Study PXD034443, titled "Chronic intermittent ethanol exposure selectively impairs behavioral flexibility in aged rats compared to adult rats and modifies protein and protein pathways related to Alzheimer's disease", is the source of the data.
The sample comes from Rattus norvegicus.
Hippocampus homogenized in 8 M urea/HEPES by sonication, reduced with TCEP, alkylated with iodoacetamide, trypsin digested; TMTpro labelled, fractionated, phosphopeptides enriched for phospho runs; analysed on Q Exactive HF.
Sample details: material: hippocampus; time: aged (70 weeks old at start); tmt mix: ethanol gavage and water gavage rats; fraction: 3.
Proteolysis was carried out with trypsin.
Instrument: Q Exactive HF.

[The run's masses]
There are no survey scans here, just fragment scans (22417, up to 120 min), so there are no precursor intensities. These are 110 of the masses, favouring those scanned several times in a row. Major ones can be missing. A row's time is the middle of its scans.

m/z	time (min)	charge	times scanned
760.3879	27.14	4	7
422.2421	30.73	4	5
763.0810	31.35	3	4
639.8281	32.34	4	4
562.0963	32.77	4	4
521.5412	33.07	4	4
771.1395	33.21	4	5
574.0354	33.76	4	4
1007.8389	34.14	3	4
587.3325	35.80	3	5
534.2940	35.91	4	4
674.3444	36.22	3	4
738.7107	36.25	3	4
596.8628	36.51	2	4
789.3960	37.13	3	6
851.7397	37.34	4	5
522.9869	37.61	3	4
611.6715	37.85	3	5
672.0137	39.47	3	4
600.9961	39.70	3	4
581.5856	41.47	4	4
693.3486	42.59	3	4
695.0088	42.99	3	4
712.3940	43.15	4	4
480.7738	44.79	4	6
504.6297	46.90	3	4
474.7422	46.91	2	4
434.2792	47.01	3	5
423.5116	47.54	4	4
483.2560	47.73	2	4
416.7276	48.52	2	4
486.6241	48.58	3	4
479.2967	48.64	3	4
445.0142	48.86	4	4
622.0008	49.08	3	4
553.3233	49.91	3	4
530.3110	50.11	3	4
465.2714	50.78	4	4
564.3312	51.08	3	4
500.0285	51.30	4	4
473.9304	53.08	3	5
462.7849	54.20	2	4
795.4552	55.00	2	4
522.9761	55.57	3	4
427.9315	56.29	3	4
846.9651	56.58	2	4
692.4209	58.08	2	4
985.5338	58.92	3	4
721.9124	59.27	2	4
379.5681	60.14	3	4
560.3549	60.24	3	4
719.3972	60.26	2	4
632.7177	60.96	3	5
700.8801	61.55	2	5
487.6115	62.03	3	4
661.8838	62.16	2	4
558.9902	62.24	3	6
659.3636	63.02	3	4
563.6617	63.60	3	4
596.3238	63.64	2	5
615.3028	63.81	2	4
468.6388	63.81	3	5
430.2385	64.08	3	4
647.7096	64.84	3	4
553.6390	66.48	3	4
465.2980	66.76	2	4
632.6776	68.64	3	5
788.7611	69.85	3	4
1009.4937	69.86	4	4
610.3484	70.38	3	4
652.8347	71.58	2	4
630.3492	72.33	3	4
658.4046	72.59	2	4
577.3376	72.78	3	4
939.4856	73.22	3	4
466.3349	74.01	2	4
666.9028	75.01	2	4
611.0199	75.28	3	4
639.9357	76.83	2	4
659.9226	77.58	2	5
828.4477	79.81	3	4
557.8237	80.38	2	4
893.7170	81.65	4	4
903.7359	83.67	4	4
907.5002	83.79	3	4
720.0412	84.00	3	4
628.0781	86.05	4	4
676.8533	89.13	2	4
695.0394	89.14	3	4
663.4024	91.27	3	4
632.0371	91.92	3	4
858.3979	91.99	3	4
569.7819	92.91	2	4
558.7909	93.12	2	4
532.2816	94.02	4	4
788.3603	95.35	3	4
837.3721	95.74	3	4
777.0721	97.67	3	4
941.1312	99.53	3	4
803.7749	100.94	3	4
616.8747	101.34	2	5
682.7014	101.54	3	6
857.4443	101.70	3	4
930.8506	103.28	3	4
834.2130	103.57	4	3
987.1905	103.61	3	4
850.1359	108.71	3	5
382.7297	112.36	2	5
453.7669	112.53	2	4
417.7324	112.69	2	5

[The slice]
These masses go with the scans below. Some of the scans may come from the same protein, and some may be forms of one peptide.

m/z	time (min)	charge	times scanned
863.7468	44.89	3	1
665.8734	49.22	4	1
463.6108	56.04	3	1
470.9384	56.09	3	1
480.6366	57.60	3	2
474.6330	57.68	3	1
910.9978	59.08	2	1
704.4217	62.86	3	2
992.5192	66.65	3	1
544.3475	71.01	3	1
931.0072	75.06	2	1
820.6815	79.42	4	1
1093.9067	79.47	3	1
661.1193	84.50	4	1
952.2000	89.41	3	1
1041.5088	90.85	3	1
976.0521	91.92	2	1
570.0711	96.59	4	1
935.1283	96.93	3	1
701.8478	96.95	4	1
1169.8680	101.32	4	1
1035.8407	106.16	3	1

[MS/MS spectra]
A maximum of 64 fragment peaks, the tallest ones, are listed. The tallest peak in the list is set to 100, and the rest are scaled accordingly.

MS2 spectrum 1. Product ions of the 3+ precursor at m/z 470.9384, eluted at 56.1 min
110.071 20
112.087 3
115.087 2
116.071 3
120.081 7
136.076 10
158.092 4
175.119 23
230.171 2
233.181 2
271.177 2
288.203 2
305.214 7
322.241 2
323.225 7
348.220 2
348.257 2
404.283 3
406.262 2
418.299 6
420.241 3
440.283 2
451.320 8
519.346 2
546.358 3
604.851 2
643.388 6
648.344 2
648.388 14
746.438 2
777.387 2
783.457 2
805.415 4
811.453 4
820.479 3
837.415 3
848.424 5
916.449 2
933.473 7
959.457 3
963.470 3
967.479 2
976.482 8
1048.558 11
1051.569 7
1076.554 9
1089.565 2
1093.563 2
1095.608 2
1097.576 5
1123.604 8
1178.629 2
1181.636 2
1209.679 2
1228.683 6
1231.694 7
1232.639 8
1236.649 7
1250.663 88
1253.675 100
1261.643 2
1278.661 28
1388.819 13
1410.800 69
Interpretation: (tmtpro)-LQAENLQLR with a sodium ion in place of a proton (+21.982 Da); the site is not settled, probability 40%
From: ARF GTPase-activating protein GIT1 (Git1, Q9Z272), if the peptide is right
Marked peaks:
parent	1410.800
y1	175.119
b7	1123.604
y8-NH3	976.482
intact tag	305.214
y5	643.388
b1	418.299
y7-NH3	848.424
y1-NH3	158.092
b2	546.358
Imm-R-NH3	112.087
a7	1095.608
y6-NH3	777.387
y2	288.203
y2-NH3	271.177

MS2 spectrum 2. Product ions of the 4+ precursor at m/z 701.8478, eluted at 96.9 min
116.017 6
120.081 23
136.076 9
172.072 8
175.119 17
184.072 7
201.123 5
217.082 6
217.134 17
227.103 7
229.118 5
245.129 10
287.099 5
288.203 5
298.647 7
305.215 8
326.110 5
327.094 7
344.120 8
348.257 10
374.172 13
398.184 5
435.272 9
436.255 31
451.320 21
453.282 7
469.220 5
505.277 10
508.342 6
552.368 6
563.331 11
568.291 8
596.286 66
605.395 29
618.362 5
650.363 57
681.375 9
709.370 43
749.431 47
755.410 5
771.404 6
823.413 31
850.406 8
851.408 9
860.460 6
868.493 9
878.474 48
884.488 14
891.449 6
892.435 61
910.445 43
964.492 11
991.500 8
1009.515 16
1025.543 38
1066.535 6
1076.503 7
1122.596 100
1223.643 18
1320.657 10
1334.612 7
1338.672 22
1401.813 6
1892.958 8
Interpretation: (tmtpro)-MC(cam)INSVGNGDIDTPFEVSQFLR as its M+1 isotope, probability 90%; (tmtpro)-MC(cam)INSVGN(deam)GDIDTPFEVSQFLR, probability 5%
From: Translin-associated protein X (Tsnax, Q9JHB5)
Marked peaks (first sequence):
y9	1122.596
b2	596.286
b5-H2O	892.435
y5	650.363
y7	878.474
y6	749.431
b3	709.370
b5	910.445
y8	1025.543
b4	823.413
b1	436.255
Imm-F	120.081
y11	1338.672
y10	1223.643
y1	175.119
int PF-CO	217.134
b6	1009.515
int PFE	374.172
y4	563.331
int PF	245.129
y11-H2O	1320.657
a3	681.375
y3	435.272
int GN	172.072
a2	568.291
int GNGD	344.120
b6-H2O	991.500
intact tag	305.215
b10-H2O	1334.612
y7-H2O	860.460
int DT	217.082
b7	1066.535
int DI	229.118
y2	288.203
int NGD	287.099
int DI-CO	201.123

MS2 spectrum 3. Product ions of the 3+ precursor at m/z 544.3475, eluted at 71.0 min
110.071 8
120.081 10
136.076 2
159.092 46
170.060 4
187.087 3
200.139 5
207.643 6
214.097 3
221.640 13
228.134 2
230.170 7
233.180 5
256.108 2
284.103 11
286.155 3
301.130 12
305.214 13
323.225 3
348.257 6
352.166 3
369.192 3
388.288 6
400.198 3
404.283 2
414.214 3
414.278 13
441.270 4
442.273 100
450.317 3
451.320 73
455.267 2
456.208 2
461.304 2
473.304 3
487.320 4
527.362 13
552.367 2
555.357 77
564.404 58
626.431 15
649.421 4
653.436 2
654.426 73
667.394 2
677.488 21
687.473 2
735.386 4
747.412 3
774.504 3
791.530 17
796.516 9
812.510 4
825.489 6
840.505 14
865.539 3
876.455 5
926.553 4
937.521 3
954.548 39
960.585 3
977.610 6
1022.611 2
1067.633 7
Interpretation: (tmtpro)-HIVWNLLK(tmtpro), probability 99%
From: Cholesterol transporter ABCA5 (Abca5, Q8CF82)
Marked peaks:
b1	442.273
b2	555.357
b3	654.426
y1	451.320
y2	564.404
Imm-W	159.092
b5	954.548
y3	677.488
y4	791.530
a3	626.431
b4	840.505
a1	414.278
a2	527.362
b1++	221.640
intact tag	305.214
int WN	301.130
Imm-H	110.071
b6	1067.633
y5	977.610
int NL-CO	200.139
a4	812.510
a5	926.553
y5-NH3	960.585
y4-NH3	774.504
int VW	286.155
int WNL	414.214
int VWN	400.198
b5-NH3	937.521
int NL	228.134

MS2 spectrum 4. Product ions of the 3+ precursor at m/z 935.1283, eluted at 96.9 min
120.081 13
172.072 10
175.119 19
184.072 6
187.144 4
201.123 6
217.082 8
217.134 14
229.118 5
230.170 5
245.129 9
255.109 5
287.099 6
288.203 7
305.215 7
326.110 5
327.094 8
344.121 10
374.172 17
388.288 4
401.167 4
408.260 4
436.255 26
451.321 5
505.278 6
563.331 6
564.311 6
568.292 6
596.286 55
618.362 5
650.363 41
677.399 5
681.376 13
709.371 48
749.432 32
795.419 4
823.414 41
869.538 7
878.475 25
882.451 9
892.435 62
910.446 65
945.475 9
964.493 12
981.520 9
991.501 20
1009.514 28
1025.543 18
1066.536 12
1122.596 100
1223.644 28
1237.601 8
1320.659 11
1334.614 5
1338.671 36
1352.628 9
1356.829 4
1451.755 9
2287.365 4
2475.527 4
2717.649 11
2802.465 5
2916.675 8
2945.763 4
Interpretation: (tmtpro)-MC(cam)INSVGNGDIDTPFEVSQFLR, probability 99%
From: Translin-associated protein X (Tsnax, Q9JHB5)
Marked peaks:
y9	1122.596
b5	910.446
b5-H2O	892.435
b2	596.286
b3	709.371
y5	650.363
b4	823.414
y11	1338.671
y6	749.432
y10	1223.644
b6	1009.514
b1	436.255
y7	878.475
b6-H2O	991.501
y1	175.119
y8	1025.543
int PFE	374.172
int PF-CO	217.134
Imm-F	120.081
a3	681.376
b7	1066.536
y11-H2O	1320.659
int GN	172.072
int GNGD	344.121
a6	981.520
y12	1451.755
b10	1352.628
int PF	245.129
a5	882.451
int DT	217.082
b9	1237.601
intact tag	305.215
y2	288.203
a2	568.292
y4	563.331
int DI-CO	201.123
int NGD	287.099
int DI	229.118
b10-H2O	1334.614
int GDID	401.167
a4	795.419
a1	408.260

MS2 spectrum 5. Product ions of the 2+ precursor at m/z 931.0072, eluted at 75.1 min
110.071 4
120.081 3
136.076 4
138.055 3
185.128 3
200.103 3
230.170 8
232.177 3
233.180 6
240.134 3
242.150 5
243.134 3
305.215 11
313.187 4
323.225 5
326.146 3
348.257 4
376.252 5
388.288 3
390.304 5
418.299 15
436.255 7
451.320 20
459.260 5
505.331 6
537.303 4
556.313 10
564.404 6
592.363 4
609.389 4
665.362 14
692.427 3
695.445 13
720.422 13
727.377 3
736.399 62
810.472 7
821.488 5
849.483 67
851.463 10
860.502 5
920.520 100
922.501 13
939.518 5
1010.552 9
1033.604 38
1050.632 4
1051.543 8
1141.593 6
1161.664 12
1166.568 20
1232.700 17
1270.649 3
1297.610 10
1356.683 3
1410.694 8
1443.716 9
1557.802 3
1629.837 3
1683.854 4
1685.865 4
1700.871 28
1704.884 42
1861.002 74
Interpretation: (tmtpro)-LSSQMAEDMLK(tmtpro), probability 99%
From: Glycine C-acetyltransferase (Gcat, A0A0G2K2Q2)
Marked peaks:
parent	1861.002
b8	1166.568
y1	451.320
b1	418.299
b4	720.422
y3	695.445
b6	922.501
intact tag	305.215
b9	1297.610
b5	851.463
y10	1443.716
y6	1010.552
b10	1410.694
b7	1051.543
y4	810.472
y2	564.404
b2	505.331
y7	1141.593
a1	390.304
y5	939.518
b3	592.363
y9	1356.683
a4	692.427

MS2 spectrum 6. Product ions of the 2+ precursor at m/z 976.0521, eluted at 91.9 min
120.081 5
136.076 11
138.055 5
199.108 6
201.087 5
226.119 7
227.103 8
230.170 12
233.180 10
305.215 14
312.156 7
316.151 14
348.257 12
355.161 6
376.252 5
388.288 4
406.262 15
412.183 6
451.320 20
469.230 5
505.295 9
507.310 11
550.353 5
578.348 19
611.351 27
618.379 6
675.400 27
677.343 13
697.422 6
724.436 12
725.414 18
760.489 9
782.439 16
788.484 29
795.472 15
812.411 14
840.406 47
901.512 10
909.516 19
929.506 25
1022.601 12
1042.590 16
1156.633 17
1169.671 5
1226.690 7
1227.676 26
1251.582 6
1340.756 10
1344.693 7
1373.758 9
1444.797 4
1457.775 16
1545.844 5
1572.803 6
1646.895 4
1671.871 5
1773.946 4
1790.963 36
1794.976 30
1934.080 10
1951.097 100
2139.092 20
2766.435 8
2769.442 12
Interpretation: (tmtpro)-TTAFGFLNALC(cam)K(tmtpro), probability 99%
From: Synaptic vesicle glycoprotein 2A (Sv2a, Q02563)
Marked peaks:
parent	1951.097
y2	611.351
b9	1227.676
b6	929.506
y1	451.320
b3	578.348
y5	909.516
b4	725.414
b8	1156.633
b5	782.439
b7	1042.590
y4	795.472
b1	406.262
intact tag	305.215
y3	724.436
y6	1022.601
b2	507.310
a6	901.512
b10	1340.756
y9	1373.758
y8	1226.690
a4	697.422
a3	550.353
y11	1545.844
Imm-F	120.081
y7	1169.671
y10	1444.797

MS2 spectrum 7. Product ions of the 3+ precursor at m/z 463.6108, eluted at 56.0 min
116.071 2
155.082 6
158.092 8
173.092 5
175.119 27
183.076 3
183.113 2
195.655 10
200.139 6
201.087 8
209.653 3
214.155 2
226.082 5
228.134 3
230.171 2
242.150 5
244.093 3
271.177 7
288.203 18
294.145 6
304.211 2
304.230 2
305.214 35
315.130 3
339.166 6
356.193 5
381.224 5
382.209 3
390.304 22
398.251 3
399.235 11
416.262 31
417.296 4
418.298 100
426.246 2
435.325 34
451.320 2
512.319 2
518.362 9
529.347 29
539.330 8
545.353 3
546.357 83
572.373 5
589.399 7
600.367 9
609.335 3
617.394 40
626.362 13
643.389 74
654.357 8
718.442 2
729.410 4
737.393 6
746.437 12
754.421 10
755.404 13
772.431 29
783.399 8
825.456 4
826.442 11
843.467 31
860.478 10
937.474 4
Interpretation: (tmtpro)-LQAENLQLR, probability 99%
From: ARF GTPase-activating protein GIT1 (Git1, Q9Z272)
Marked peaks:
b1	418.298
b2	546.357
y5	643.389
b3	617.394
intact tag	305.214
y3	416.262
y7	843.467
y4	529.347
y6	772.431
y1	175.119
a1	390.304
y2	288.203
y5-NH3	626.362
y6-NH3	755.404
b4	746.437
y7-NH3	826.442
y3-NH3	399.235
y6-H2O	754.421
b5	860.478
b3-NH3	600.367
a2	518.362
y1-NH3	158.092
int AE	201.087
a3	589.399
y2-NH3	271.177
int NL-CO	200.139
int LQ	242.150
int NLQ	356.193
int AE-CO	173.092
int EN-H2O	226.082
b4-NH3	729.410
y7-H2O	825.456
int AE-H2O	183.076
int NL	228.134
int EN	244.093
y3-H2O	398.251
int AEN	315.130
y4-NH3	512.319
int LQ-CO	214.155
a4	718.442

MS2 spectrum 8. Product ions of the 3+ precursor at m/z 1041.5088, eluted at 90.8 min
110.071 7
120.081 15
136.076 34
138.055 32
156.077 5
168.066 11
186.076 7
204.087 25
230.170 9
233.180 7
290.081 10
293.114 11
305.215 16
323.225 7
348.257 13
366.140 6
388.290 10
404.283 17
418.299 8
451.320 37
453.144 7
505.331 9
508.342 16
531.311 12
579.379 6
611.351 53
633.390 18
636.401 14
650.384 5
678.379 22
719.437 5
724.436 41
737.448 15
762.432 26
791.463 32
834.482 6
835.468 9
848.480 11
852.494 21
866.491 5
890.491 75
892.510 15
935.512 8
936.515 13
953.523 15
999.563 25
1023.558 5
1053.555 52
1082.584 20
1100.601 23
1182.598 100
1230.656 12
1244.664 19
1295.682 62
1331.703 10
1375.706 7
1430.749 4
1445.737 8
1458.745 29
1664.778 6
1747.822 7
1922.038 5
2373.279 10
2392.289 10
Interpretation: (tmtpro)-VTQEQYELYC(cam)EMGSTFQLC(cam)K(tmtpro), probability 99%
From: E3 ubiquitin-protein ligase CBL (Cbl, A0A8I6G3R2)
Marked peaks:
b7	1182.598
b5	890.491
b8	1295.682
y2	611.351
b6	1053.555
y3	724.436
y1	451.320
Imm-Y	136.076
b9	1458.745
b4	762.432
y5	999.563
y6	1100.601
y4	852.494
y8	1244.664
b3	633.390
b1	404.283
intact tag	305.215
Imm-F	120.081
int YE	293.114
int C(cam)E	290.081
y4-NH3	835.468
b2	505.331
y9	1375.706
int YC(cam)E	453.144
b11	1747.822
y4-H2O	834.482
y11	1664.778
a9	1430.749

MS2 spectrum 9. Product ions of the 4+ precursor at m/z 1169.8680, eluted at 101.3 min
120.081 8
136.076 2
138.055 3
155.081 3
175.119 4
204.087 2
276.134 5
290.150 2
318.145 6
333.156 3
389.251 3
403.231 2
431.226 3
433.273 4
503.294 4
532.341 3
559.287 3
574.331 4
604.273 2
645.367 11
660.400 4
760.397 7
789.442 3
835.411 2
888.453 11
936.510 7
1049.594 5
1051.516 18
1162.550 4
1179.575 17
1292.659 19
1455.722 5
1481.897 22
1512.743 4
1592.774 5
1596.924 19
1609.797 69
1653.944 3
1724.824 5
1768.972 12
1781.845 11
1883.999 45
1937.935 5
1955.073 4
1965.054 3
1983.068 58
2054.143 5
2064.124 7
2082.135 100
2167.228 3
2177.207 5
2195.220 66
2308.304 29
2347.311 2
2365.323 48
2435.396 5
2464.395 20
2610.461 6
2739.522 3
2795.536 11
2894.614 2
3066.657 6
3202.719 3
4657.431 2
Interpretation: (tmtpro)-QVQEFLK(tmtpro)DGDDVVILGVFQGVGDPGYLQYQDAANTLR, probability 99%
From: Protein disulfide-isomerase A4 (Pdia4, P38659)
Marked peaks:
b13	2082.135
y14	1609.797
b14	2195.220
b12	1983.068
b16	2365.323
b11	1883.999
b15	2308.304
b7	1481.897
b17	2464.395
b8	1596.924
y11	1292.659
y9	1051.516
y10	1179.575
b10	1768.972
y16	1781.845
y6	645.367
y8	888.453
Imm-F	120.081
b13-H2O	2064.124
y7	760.397
b5	936.510
int PGY	318.145
y14-NH3	1592.774
y18	1937.935
b6	1049.594
int FQ	276.134
y15	1724.824
a13	2054.143
b14-H2O	2177.207
y12	1455.722
y13	1512.743
y5	574.331
y4	503.294
y1	175.119
y10-NH3	1162.550
b3	660.400
b1	433.273
a12	1955.073
b2	532.341
int FQG	333.156
b19	2739.522
int PGYL	431.226
int PG	155.081
a14	2167.228
int PGYLQ	559.287
y3	389.251
b12-H2O	1965.054
b9	1653.944
b4	789.442
Imm-Y	136.076
b16-H2O	2347.311

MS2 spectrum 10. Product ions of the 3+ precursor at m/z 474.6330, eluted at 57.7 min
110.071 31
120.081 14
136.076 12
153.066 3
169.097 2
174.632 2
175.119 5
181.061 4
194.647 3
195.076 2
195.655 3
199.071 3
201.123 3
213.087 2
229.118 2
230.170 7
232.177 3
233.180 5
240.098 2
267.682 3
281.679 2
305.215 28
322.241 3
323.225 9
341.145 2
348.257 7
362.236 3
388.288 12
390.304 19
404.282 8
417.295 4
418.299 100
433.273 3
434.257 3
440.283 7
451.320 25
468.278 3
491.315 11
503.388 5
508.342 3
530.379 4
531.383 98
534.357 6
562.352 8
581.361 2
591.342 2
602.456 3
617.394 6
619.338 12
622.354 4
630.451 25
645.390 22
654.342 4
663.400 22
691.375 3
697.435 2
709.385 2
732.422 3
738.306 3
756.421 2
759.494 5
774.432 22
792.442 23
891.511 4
Interpretation: (tmtpro)-IIVEET(-h2o)K(tmtpro), probability 90%
From: Rho guanine nucleotide exchange factor 7 (Arhgef7, O55043)
Marked peaks:
b1	418.299
b2	531.383
intact tag	305.215
b3	630.451
y1	451.320
y4	792.442
y3	663.400
y3-H2O	645.390
y4-H2O	774.432
a1	390.304
y2	534.357
a2	503.388
b4	759.494
y5	891.511
int VE-CO	201.123
a3	602.456
y2++	267.682
int VE	229.118
int ET(-h2o)-H2O	195.076
int ET(-h2o)	213.087

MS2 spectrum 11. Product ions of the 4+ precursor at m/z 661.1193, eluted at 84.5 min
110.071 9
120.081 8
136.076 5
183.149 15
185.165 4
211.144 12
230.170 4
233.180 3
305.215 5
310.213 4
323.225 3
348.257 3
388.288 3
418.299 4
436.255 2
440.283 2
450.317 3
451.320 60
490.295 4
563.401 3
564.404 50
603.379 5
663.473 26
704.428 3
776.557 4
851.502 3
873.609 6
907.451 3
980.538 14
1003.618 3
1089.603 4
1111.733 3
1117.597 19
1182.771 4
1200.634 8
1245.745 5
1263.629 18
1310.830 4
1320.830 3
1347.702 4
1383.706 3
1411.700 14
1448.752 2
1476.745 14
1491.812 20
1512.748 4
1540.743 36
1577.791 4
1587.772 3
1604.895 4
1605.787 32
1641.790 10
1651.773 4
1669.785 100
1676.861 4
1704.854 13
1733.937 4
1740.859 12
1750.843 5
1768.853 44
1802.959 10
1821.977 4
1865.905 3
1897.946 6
Interpretation: (tmtpro)-ANITFEHM(ox)FEEVPIVIK(tmtpro), probability 99%
From: Eukaryotic translation initiation factor 3 subunit H (Eif3h, Q6P9U8)
Marked peaks:
b11	1669.785
y1	451.320
y2	564.404
b12	1768.853
b10	1540.743
b11-CH4SO	1605.787
y3	663.473
b7	1117.597
int PI-CO	183.149
b6	980.538
b9	1411.700
b10-CH4SO	1476.745
b12-CH4SO	1704.854
a12	1740.859
int PI	211.144
a11	1641.790
Imm-H	110.071
Imm-F	120.081
b8-CH4SO	1200.634
y5	873.609
intact tag	305.215
b3	603.379
b12-H2O	1750.843
a10	1512.748
b11-H2O	1651.773
a7	1089.603
int VPI	310.213
b2	490.295
y4	776.557
b9-CH4SO	1347.702
b5	851.502
a9	1383.706
b4	704.428
b13	1865.905
a1	348.257

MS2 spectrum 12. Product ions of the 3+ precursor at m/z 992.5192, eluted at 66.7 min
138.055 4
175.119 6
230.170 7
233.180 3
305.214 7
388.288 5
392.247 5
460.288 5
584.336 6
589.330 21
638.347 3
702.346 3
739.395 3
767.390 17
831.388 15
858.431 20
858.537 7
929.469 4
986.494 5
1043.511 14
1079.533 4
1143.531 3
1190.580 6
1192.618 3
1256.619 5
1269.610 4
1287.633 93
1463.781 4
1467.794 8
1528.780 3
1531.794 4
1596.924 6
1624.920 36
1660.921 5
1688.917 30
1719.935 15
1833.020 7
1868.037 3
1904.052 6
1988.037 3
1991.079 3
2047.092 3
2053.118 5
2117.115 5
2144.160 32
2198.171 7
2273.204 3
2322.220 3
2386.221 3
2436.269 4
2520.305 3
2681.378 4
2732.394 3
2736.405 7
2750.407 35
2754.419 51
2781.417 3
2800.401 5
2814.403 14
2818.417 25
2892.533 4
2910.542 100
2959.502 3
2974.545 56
Interpretation: (tmtpro)-SM(ox)YEPGSALK(tmtpro)PFGGAPGDELATR, probability 99%
From: ARF GTPase-activating protein GIT1 (Git1, Q9Z272)
Marked peaks:
y13	1287.633
b10-CH4SO	1624.920
b10	1688.917
y5	589.330
y8	858.431
b4-CH4SO	767.390
y14	1719.935
b4	831.388
y11	1043.511
int PGSALK(tmtpro)	858.537
intact tag	305.214
y15	1833.020
y16	1904.052
y1	175.119
y12	1190.580
b9	1256.619
y10	986.494
a10	1660.921
y4	460.288
b1	392.247
b8-CH4SO	1079.533
y9	929.469
b9-CH4SO	1192.618
y22-CH4SO	2520.305
b8	1143.531
b3-CH4SO	638.347
b3	702.346
y17	1991.079
b14	2047.092

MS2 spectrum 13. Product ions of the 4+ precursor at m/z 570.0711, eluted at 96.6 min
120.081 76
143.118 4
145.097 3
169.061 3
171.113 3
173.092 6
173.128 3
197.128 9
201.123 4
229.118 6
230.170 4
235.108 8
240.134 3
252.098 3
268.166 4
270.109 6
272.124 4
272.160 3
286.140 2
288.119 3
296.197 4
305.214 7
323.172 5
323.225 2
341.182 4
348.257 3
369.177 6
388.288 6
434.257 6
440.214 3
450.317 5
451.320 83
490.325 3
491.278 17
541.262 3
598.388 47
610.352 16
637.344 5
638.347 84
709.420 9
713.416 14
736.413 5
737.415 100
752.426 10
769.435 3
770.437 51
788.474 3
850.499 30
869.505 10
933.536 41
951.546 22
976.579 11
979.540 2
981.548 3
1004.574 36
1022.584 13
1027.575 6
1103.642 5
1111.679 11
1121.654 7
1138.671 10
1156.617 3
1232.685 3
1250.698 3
Interpretation: (tmtpro)-EGFVLTAVEGTVGDFK(tmtpro), probability 99%
From: Nodal modulator 1 (Nomo1, D3ZSA9)
Marked peaks:
b4	737.415
b3	638.347
y1	451.320
Imm-F	120.081
y4	770.437
y2	598.388
b6-H2O	933.536
b7-H2O	1004.574
b5	850.499
b6	951.546
b2	491.278
a3	610.352
y3	713.416
b7	1022.584
y5	869.505
y4-H2O	752.426
a4	709.420
b8	1121.654
intact tag	305.214
int TA	173.092
int VE	229.118
b1	434.257
int EGT-H2O	270.109
y7	1027.575
b8-H2O	1103.642
int VGD	272.124
int AV-CO	143.118
int TV	201.123
int AV	171.113
int TAV	272.160
int TV-CO	173.128
int TA-CO	145.097
int EGT	288.119
b9-H2O	1232.685
b9	1250.698
y8	1156.617
int VEG	286.140

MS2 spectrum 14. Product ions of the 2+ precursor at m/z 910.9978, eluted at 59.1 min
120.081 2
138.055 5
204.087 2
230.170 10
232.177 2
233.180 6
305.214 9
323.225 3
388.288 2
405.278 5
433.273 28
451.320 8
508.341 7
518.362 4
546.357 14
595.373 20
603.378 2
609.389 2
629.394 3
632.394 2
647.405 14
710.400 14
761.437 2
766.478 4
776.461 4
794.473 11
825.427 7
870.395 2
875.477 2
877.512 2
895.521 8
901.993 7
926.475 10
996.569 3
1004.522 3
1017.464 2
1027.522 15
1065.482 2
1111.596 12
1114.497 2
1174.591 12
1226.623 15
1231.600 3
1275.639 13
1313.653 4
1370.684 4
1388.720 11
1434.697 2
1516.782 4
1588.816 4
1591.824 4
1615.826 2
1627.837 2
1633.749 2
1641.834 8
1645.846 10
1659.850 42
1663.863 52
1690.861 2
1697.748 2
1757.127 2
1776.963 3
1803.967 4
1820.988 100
Interpretation: (tmtpro)-QLTFTTDDSGK(tmtpro), probability 99%
From: Translin-associated protein X (Tsnax, Q9JHB5)
Marked peaks:
parent	1820.988
b1	433.273
y3	595.373
y7	1027.522
b8	1226.623
b2	546.357
y4	710.400
b3	647.405
y9	1275.639
b7	1111.596
y8	1174.591
y10	1388.720
b4	794.473
y6	926.475
intact tag	305.214
b5	895.521
y1	451.320
y5	825.427
y2	508.341
parent-H2O++	901.993
a1	405.278
b4-H2O	776.461
a4	766.478
a2	518.362
b9	1313.653
b10	1370.684
b6	996.569
b3-H2O	629.394
Imm-F	120.081
b5-H2O	877.512

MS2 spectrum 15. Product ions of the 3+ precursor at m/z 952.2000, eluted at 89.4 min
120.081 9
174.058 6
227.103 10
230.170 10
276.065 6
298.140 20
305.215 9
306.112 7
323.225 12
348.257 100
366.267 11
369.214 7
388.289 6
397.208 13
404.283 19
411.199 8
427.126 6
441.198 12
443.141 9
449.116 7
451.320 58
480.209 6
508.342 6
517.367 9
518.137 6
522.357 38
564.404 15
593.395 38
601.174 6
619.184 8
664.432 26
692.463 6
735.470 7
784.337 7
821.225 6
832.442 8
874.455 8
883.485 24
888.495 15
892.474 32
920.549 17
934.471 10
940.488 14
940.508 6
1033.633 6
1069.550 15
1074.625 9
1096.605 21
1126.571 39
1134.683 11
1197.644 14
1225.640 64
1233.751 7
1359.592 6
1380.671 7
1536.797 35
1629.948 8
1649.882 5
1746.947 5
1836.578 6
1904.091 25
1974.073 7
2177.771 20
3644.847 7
Interpretation: (tmtpro)-VLN(-nh3)GPDGEGVPEAVVTLNNQIK(tmtpro), probability 70%
From: Nodal modulator 1 (Nomo1, D3ZSA9), if the peptide is right
Marked peaks:
b10	1225.640
y1	451.320
b9	1126.571
b6	883.485
int PEA	298.140
b1	404.283
y5	920.549
y2	564.404
b8	1069.550
a10	1197.644
int VPEA	397.208
y7	1134.683
intact tag	305.215
b2	517.367
y12	1629.948
y8	1233.751
y6	1033.633
b7	940.508
y3	692.463

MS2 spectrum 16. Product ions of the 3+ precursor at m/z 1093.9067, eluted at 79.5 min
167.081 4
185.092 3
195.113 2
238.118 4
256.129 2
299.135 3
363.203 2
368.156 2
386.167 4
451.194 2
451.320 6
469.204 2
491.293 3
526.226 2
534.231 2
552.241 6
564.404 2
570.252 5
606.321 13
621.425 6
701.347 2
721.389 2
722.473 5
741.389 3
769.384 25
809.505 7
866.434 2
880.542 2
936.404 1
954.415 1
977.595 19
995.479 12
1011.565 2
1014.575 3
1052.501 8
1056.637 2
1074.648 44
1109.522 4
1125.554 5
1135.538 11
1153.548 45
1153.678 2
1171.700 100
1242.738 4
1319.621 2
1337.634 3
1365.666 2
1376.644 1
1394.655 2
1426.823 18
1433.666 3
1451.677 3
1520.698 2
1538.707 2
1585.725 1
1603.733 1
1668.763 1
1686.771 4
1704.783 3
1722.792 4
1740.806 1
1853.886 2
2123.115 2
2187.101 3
Interpretation: (tmtpro)-WDYPEGTPSGGSTTLPSAPPPASTGLK(tmtpro), probability 99%
From: RCG38952, isoform CRA_a (Nbdy, A6KL49)
Marked peaks:
y9	1171.700
b7	1153.548
y8	1074.648
b3	769.384
y7	977.595
y12	1426.823
b2	606.321
b5	995.479
b7-H2O	1135.538
b6	1052.501
y5	809.505
y3	621.425
y1	451.320
a7	1125.554
y4	722.473
b14-H2O	1722.792
y10	1242.738
int PS-H2O	167.081
int GTP-H2O	238.118
int PSGGS	386.167
int PSGG	299.135
b1	491.293
b9	1337.634
int PS	185.092
b11	1451.677
b11-H2O	1433.666
a3	741.389
b12-H2O	1520.698
y6	880.542
int GTP	256.129
b4	866.434
b10	1394.655
b9-H2O	1319.621
y2	564.404
y8-H2O	1056.637
b15	1853.886
b12	1538.707
int APPP	363.203
int PP	195.113
b10-H2O	1376.644
b14	1740.806

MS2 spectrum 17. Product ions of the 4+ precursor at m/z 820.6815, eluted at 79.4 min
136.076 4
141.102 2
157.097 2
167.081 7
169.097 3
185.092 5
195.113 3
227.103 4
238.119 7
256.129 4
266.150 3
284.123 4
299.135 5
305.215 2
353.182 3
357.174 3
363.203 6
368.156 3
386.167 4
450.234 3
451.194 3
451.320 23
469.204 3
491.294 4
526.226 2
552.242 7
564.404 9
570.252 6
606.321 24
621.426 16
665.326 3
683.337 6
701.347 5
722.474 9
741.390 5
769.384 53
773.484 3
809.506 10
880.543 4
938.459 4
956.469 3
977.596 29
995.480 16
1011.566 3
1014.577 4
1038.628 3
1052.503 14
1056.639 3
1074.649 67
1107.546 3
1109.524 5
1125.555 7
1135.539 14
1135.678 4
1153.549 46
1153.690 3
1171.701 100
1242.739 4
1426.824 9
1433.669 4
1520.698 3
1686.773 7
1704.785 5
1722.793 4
The same neutral mass as scan 16, at another charge and at about the same time. The peaks in common include that scan's y4, y5, y6, y7, y8, y9, y10 and y12.
Interpretation: (tmtpro)-WDYPEGTPSGGSTTLPSAPPPASTGLK(tmtpro), probability 99%
From: RCG38952, isoform CRA_a (Nbdy, A6KL49)
Marked peaks:
y9	1171.701
y8	1074.649
b3	769.384
b7	1153.549
y7	977.596
b2	606.321
y1	451.320
y3	621.426
b5	995.480
b7-H2O	1135.539
b6	1052.503
y5	809.506
y12	1426.824
y4	722.474
y2	564.404
int GTP-H2O	238.119
a7	1125.555
int PS-H2O	167.081
int APPP	363.203
a3	741.390
int PS	185.092
int PSGG	299.135
int PE	227.103
b1	491.294
Imm-Y	136.076
int PEG	284.123
int PSGGS	386.167
y6	880.543
int GTP	256.129
y10	1242.739
b14-H2O	1722.793
b11-H2O	1433.669
y9-H2O	1153.690
y8-H2O	1056.639
int PP	195.113
int PSAP	353.182
int PSAPP	450.234
b12-H2O	1520.698
int APP	266.150
int PAST	357.174
int AP	169.097
int PS-CO	157.097
int AP-CO	141.102
intact tag	305.215

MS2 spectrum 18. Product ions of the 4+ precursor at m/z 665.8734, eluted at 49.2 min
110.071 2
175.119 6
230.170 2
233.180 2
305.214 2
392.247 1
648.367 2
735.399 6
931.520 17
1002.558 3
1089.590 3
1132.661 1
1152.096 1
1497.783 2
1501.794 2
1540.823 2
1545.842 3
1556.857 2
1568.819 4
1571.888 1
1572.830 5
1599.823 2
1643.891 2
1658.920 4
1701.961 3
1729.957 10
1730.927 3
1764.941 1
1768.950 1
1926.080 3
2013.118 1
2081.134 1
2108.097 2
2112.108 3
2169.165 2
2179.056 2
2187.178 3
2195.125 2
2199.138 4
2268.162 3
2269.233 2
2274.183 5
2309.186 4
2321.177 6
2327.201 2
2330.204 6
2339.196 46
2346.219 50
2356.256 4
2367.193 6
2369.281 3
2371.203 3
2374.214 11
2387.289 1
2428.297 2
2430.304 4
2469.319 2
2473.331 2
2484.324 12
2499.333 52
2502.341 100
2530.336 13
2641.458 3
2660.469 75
Interpretation: none found

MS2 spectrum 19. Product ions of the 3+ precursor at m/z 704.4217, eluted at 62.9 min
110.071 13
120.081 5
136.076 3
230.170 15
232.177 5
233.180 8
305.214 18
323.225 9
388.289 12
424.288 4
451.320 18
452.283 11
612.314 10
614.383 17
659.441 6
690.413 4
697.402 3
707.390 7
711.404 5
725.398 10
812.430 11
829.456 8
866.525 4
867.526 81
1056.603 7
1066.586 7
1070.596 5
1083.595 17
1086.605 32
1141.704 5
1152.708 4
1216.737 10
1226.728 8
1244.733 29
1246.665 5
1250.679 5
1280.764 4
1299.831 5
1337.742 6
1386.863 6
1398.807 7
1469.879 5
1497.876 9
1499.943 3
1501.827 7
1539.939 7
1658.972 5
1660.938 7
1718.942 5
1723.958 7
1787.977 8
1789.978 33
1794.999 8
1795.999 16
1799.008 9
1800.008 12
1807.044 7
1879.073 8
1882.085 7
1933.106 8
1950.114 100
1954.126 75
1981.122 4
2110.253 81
Interpretation: (tmtpro)-FC(cam)LSK(tmtpro)PGVYK(tmtpro), probability 99%
From: Nodal modulator 1 (Nomo1, D3ZSA9)
Marked peaks:
y5	867.526
b5	1244.733
intact tag	305.214
y1	451.320
y2	614.383
b4	812.430
b1	452.283
b3	725.398
a5	1216.737
b2	612.314
b8	1497.876
b5-H2O	1226.728
b9	1660.938
b3-H2O	707.390
b7	1398.807
y7	1386.863
a8	1469.879
Imm-F	120.081
y6	1299.831
a1	424.288
a3	697.402
Imm-Y	136.076
y8	1499.943

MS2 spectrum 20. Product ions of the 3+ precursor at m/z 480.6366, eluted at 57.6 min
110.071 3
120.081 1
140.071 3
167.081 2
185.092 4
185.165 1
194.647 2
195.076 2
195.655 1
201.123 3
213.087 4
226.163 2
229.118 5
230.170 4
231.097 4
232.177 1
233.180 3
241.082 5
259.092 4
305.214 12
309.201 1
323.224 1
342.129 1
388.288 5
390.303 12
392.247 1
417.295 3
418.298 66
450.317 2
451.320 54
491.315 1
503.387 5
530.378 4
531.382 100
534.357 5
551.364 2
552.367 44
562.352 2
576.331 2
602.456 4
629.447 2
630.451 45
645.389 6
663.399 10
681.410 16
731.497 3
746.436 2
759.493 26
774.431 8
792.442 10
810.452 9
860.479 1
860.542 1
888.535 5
Against scan 10, the neutral mass is about 18.01 Da heavier. The peaks in common include that scan's b1, b2, b3, b4 and y1. Moved by the same mass: scan 10's y2 to 552.367, y3 to 681.410, y4 to 810.452.
Interpretation: (tmtpro)-IIVEETK(tmtpro), probability 99%
From: Rho guanine nucleotide exchange factor 7 (Arhgef7, O55043)
Marked peaks:
b2	531.382
b1	418.298
y1	451.320
b3	630.451
y2	552.367
b4	759.493
y3	681.410
intact tag	305.214
a1	390.303
y4-H2O	792.442
y3-H2O	663.399
y4	810.452
int EE-H2O	241.082
a2	503.387
b5	888.535
y2-H2O	534.357
int VE	229.118
int ET-H2O	213.087
a3	602.456
int EE	259.092
int ET	231.097
int VE-CO	201.123
a4	731.497
y1++	226.163
a5	860.542

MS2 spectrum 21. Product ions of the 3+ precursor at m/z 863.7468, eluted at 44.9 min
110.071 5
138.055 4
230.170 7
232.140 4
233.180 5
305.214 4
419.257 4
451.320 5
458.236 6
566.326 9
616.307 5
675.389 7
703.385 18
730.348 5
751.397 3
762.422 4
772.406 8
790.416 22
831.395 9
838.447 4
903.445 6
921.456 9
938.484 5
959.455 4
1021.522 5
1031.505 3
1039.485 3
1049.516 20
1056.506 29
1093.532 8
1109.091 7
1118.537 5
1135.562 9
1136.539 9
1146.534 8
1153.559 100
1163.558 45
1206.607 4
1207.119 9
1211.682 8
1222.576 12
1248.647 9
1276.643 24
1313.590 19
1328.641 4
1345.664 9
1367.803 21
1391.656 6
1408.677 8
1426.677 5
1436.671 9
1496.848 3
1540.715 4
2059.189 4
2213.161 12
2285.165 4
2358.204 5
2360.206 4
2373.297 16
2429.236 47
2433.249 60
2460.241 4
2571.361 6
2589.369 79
Interpretation: (tmtpro)-NFHSMQNLC(cam)PPQTNGTPEGR, probability 99%
From: Leucine zipper putative tumor suppressor 3 (Lzts3, Q8K1Q4)
Marked peaks:
y11	1153.559
b7	1163.558
y10	1056.506
b8	1276.643
b4	790.416
b6	1049.516
y12	1313.590
b3	703.385
y11-NH3	1136.539
b5	921.456
a8	1248.647
y8	831.395
b2	566.326
a7	1135.562
b9	1436.671
b7-NH3	1146.534
b4-H2O	772.406
a9	1408.677
a3	675.389
y4	458.236
b5-H2O	903.445
Imm-H	110.071
y6	616.307
y13	1426.677
a6	1021.522
y7	730.348
intact tag	305.214
y2	232.140
y9	959.455
a4	762.422
y14	1540.715
b1	419.257
y10-NH3	1039.485
b6-H2O	1031.505

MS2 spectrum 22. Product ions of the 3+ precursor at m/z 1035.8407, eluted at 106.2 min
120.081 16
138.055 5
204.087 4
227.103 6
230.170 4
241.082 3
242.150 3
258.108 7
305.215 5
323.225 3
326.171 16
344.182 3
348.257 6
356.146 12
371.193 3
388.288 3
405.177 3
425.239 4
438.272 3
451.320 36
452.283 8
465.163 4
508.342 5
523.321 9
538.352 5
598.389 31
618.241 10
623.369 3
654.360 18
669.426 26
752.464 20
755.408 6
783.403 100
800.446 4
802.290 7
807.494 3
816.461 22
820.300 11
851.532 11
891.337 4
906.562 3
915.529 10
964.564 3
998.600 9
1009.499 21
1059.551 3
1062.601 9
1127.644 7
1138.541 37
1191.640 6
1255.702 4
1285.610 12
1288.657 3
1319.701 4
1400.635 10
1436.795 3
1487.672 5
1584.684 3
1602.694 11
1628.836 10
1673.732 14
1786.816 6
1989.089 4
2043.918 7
Interpretation: (tmtpro)-FAMEPEEFDSDALQEFVM(ox)AFK(tmtpro), probability 99%
From: Protein disulfide-isomerase A4 (Pdia4, P38659)
Marked peaks:
b4	783.403
b7	1138.541
y1	451.320
y2	598.389
y3	669.426
y4	816.461
b6	1009.499
y4-CH4SO	752.464
b3	654.360
Imm-F	120.081
b12	1673.732
int EPE	356.146
b8	1285.610
y5-CH4SO	851.532
b11	1602.694
b9	1400.635
y5	915.529
int PEEFD	618.241
b2	523.321
y6-CH4SO	998.600
y6	1062.601
b1	452.283
int QE	258.108
y7-CH4SO	1127.644
b15	2043.918
int EP	227.103
b13	1786.816
a4	755.408
y7	1191.640
b10	1487.672
intact tag	305.215
int FDSD	465.163
y8-CH4SO	1255.702
y8	1319.701
int QEF	405.177
int LQ	242.150
b11-H2O	1584.684
int LQE	371.193

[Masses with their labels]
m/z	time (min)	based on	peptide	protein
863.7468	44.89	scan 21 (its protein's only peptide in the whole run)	(tmtpro)-NFHSMQNLC(cam)PPQTNGTPEGR	Lzts3 (rests on one peptide)
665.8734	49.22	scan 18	unknown	-
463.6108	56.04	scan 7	(tmtpro)-LQAENLQLR	Git1
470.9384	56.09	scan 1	(tmtpro)-LQAENLQLR with a sodium ion in place of a proton (+21.982 Da); the site is not settled (only a guess)	Git1, if the peptide is right
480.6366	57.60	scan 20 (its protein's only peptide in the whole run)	(tmtpro)-IIVEETK(tmtpro)	Arhgef7 (rests on one peptide)
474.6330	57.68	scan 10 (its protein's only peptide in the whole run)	(tmtpro)-IIVEET(-h2o)K(tmtpro)	Arhgef7 (rests on one peptide)
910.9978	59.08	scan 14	(tmtpro)-QLTFTTDDSGK(tmtpro)	Tsnax
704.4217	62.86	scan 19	(tmtpro)-FC(cam)LSK(tmtpro)PGVYK(tmtpro)	Nomo1
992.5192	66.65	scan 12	(tmtpro)-SM(ox)YEPGSALK(tmtpro)PFGGAPGDELATR	Git1
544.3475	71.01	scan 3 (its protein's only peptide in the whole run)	(tmtpro)-HIVWNLLK(tmtpro)	Abca5 (rests on one peptide)
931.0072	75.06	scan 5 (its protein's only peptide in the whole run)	(tmtpro)-LSSQMAEDMLK(tmtpro)	Gcat (rests on one peptide)
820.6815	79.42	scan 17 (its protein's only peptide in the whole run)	(tmtpro)-WDYPEGTPSGGSTTLPSAPPPASTGLK(tmtpro)	Nbdy (rests on one peptide)
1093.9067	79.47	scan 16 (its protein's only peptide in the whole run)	(tmtpro)-WDYPEGTPSGGSTTLPSAPPPASTGLK(tmtpro)	Nbdy (rests on one peptide)
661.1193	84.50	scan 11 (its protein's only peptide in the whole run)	(tmtpro)-ANITFEHM(ox)FEEVPIVIK(tmtpro)	Eif3h (rests on one peptide)
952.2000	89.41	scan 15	(tmtpro)-VLN(-nh3)GPDGEGVPEAVVTLNNQIK(tmtpro) (uncertain)	Nomo1, if the peptide is right
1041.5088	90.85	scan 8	(tmtpro)-VTQEQYELYC(cam)EMGSTFQLC(cam)K(tmtpro)	Cbl
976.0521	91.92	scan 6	(tmtpro)-TTAFGFLNALC(cam)K(tmtpro)	Sv2a
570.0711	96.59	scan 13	(tmtpro)-EGFVLTAVEGTVGDFK(tmtpro)	Nomo1
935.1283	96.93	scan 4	(tmtpro)-MC(cam)INSVGNGDIDTPFEVSQFLR	Tsnax
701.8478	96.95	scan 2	(tmtpro)-MC(cam)INSVGNGDIDTPFEVSQFLR as its M+1 isotope	Tsnax
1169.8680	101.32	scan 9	(tmtpro)-QVQEFLK(tmtpro)DGDDVVILGVFQGVGDPGYLQYQDAANTLR	Pdia4
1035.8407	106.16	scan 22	(tmtpro)-FAMEPEEFDSDALQEFVM(ox)AFK(tmtpro)	Pdia4

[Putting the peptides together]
- Scans 2, 4 and 14: 2 peptides of Translin-associated protein X (Tsnax, Q9JHB5). These scans cover residues 151-161 and 201-222 of its 290 residues.
- Scans 7 and 12: 2 peptides of ARF GTPase-activating protein GIT1 (Git1, Q9Z272). These scans cover residues 473-481 and 517-539 of its 770 residues. Scan 1 may belong here too.
- Scans 9 and 22: 2 peptides of Protein disulfide-isomerase A4 (Pdia4, P38659). These scans cover residues 293-329 and 484-504 of its 643 residues.
- Scans 13 and 19: 2 peptides of Nodal modulator 1 (Nomo1, D3ZSA9). These scans cover residues 618-627 and 848-863 of its 1230 residues. Scan 15 may belong here too.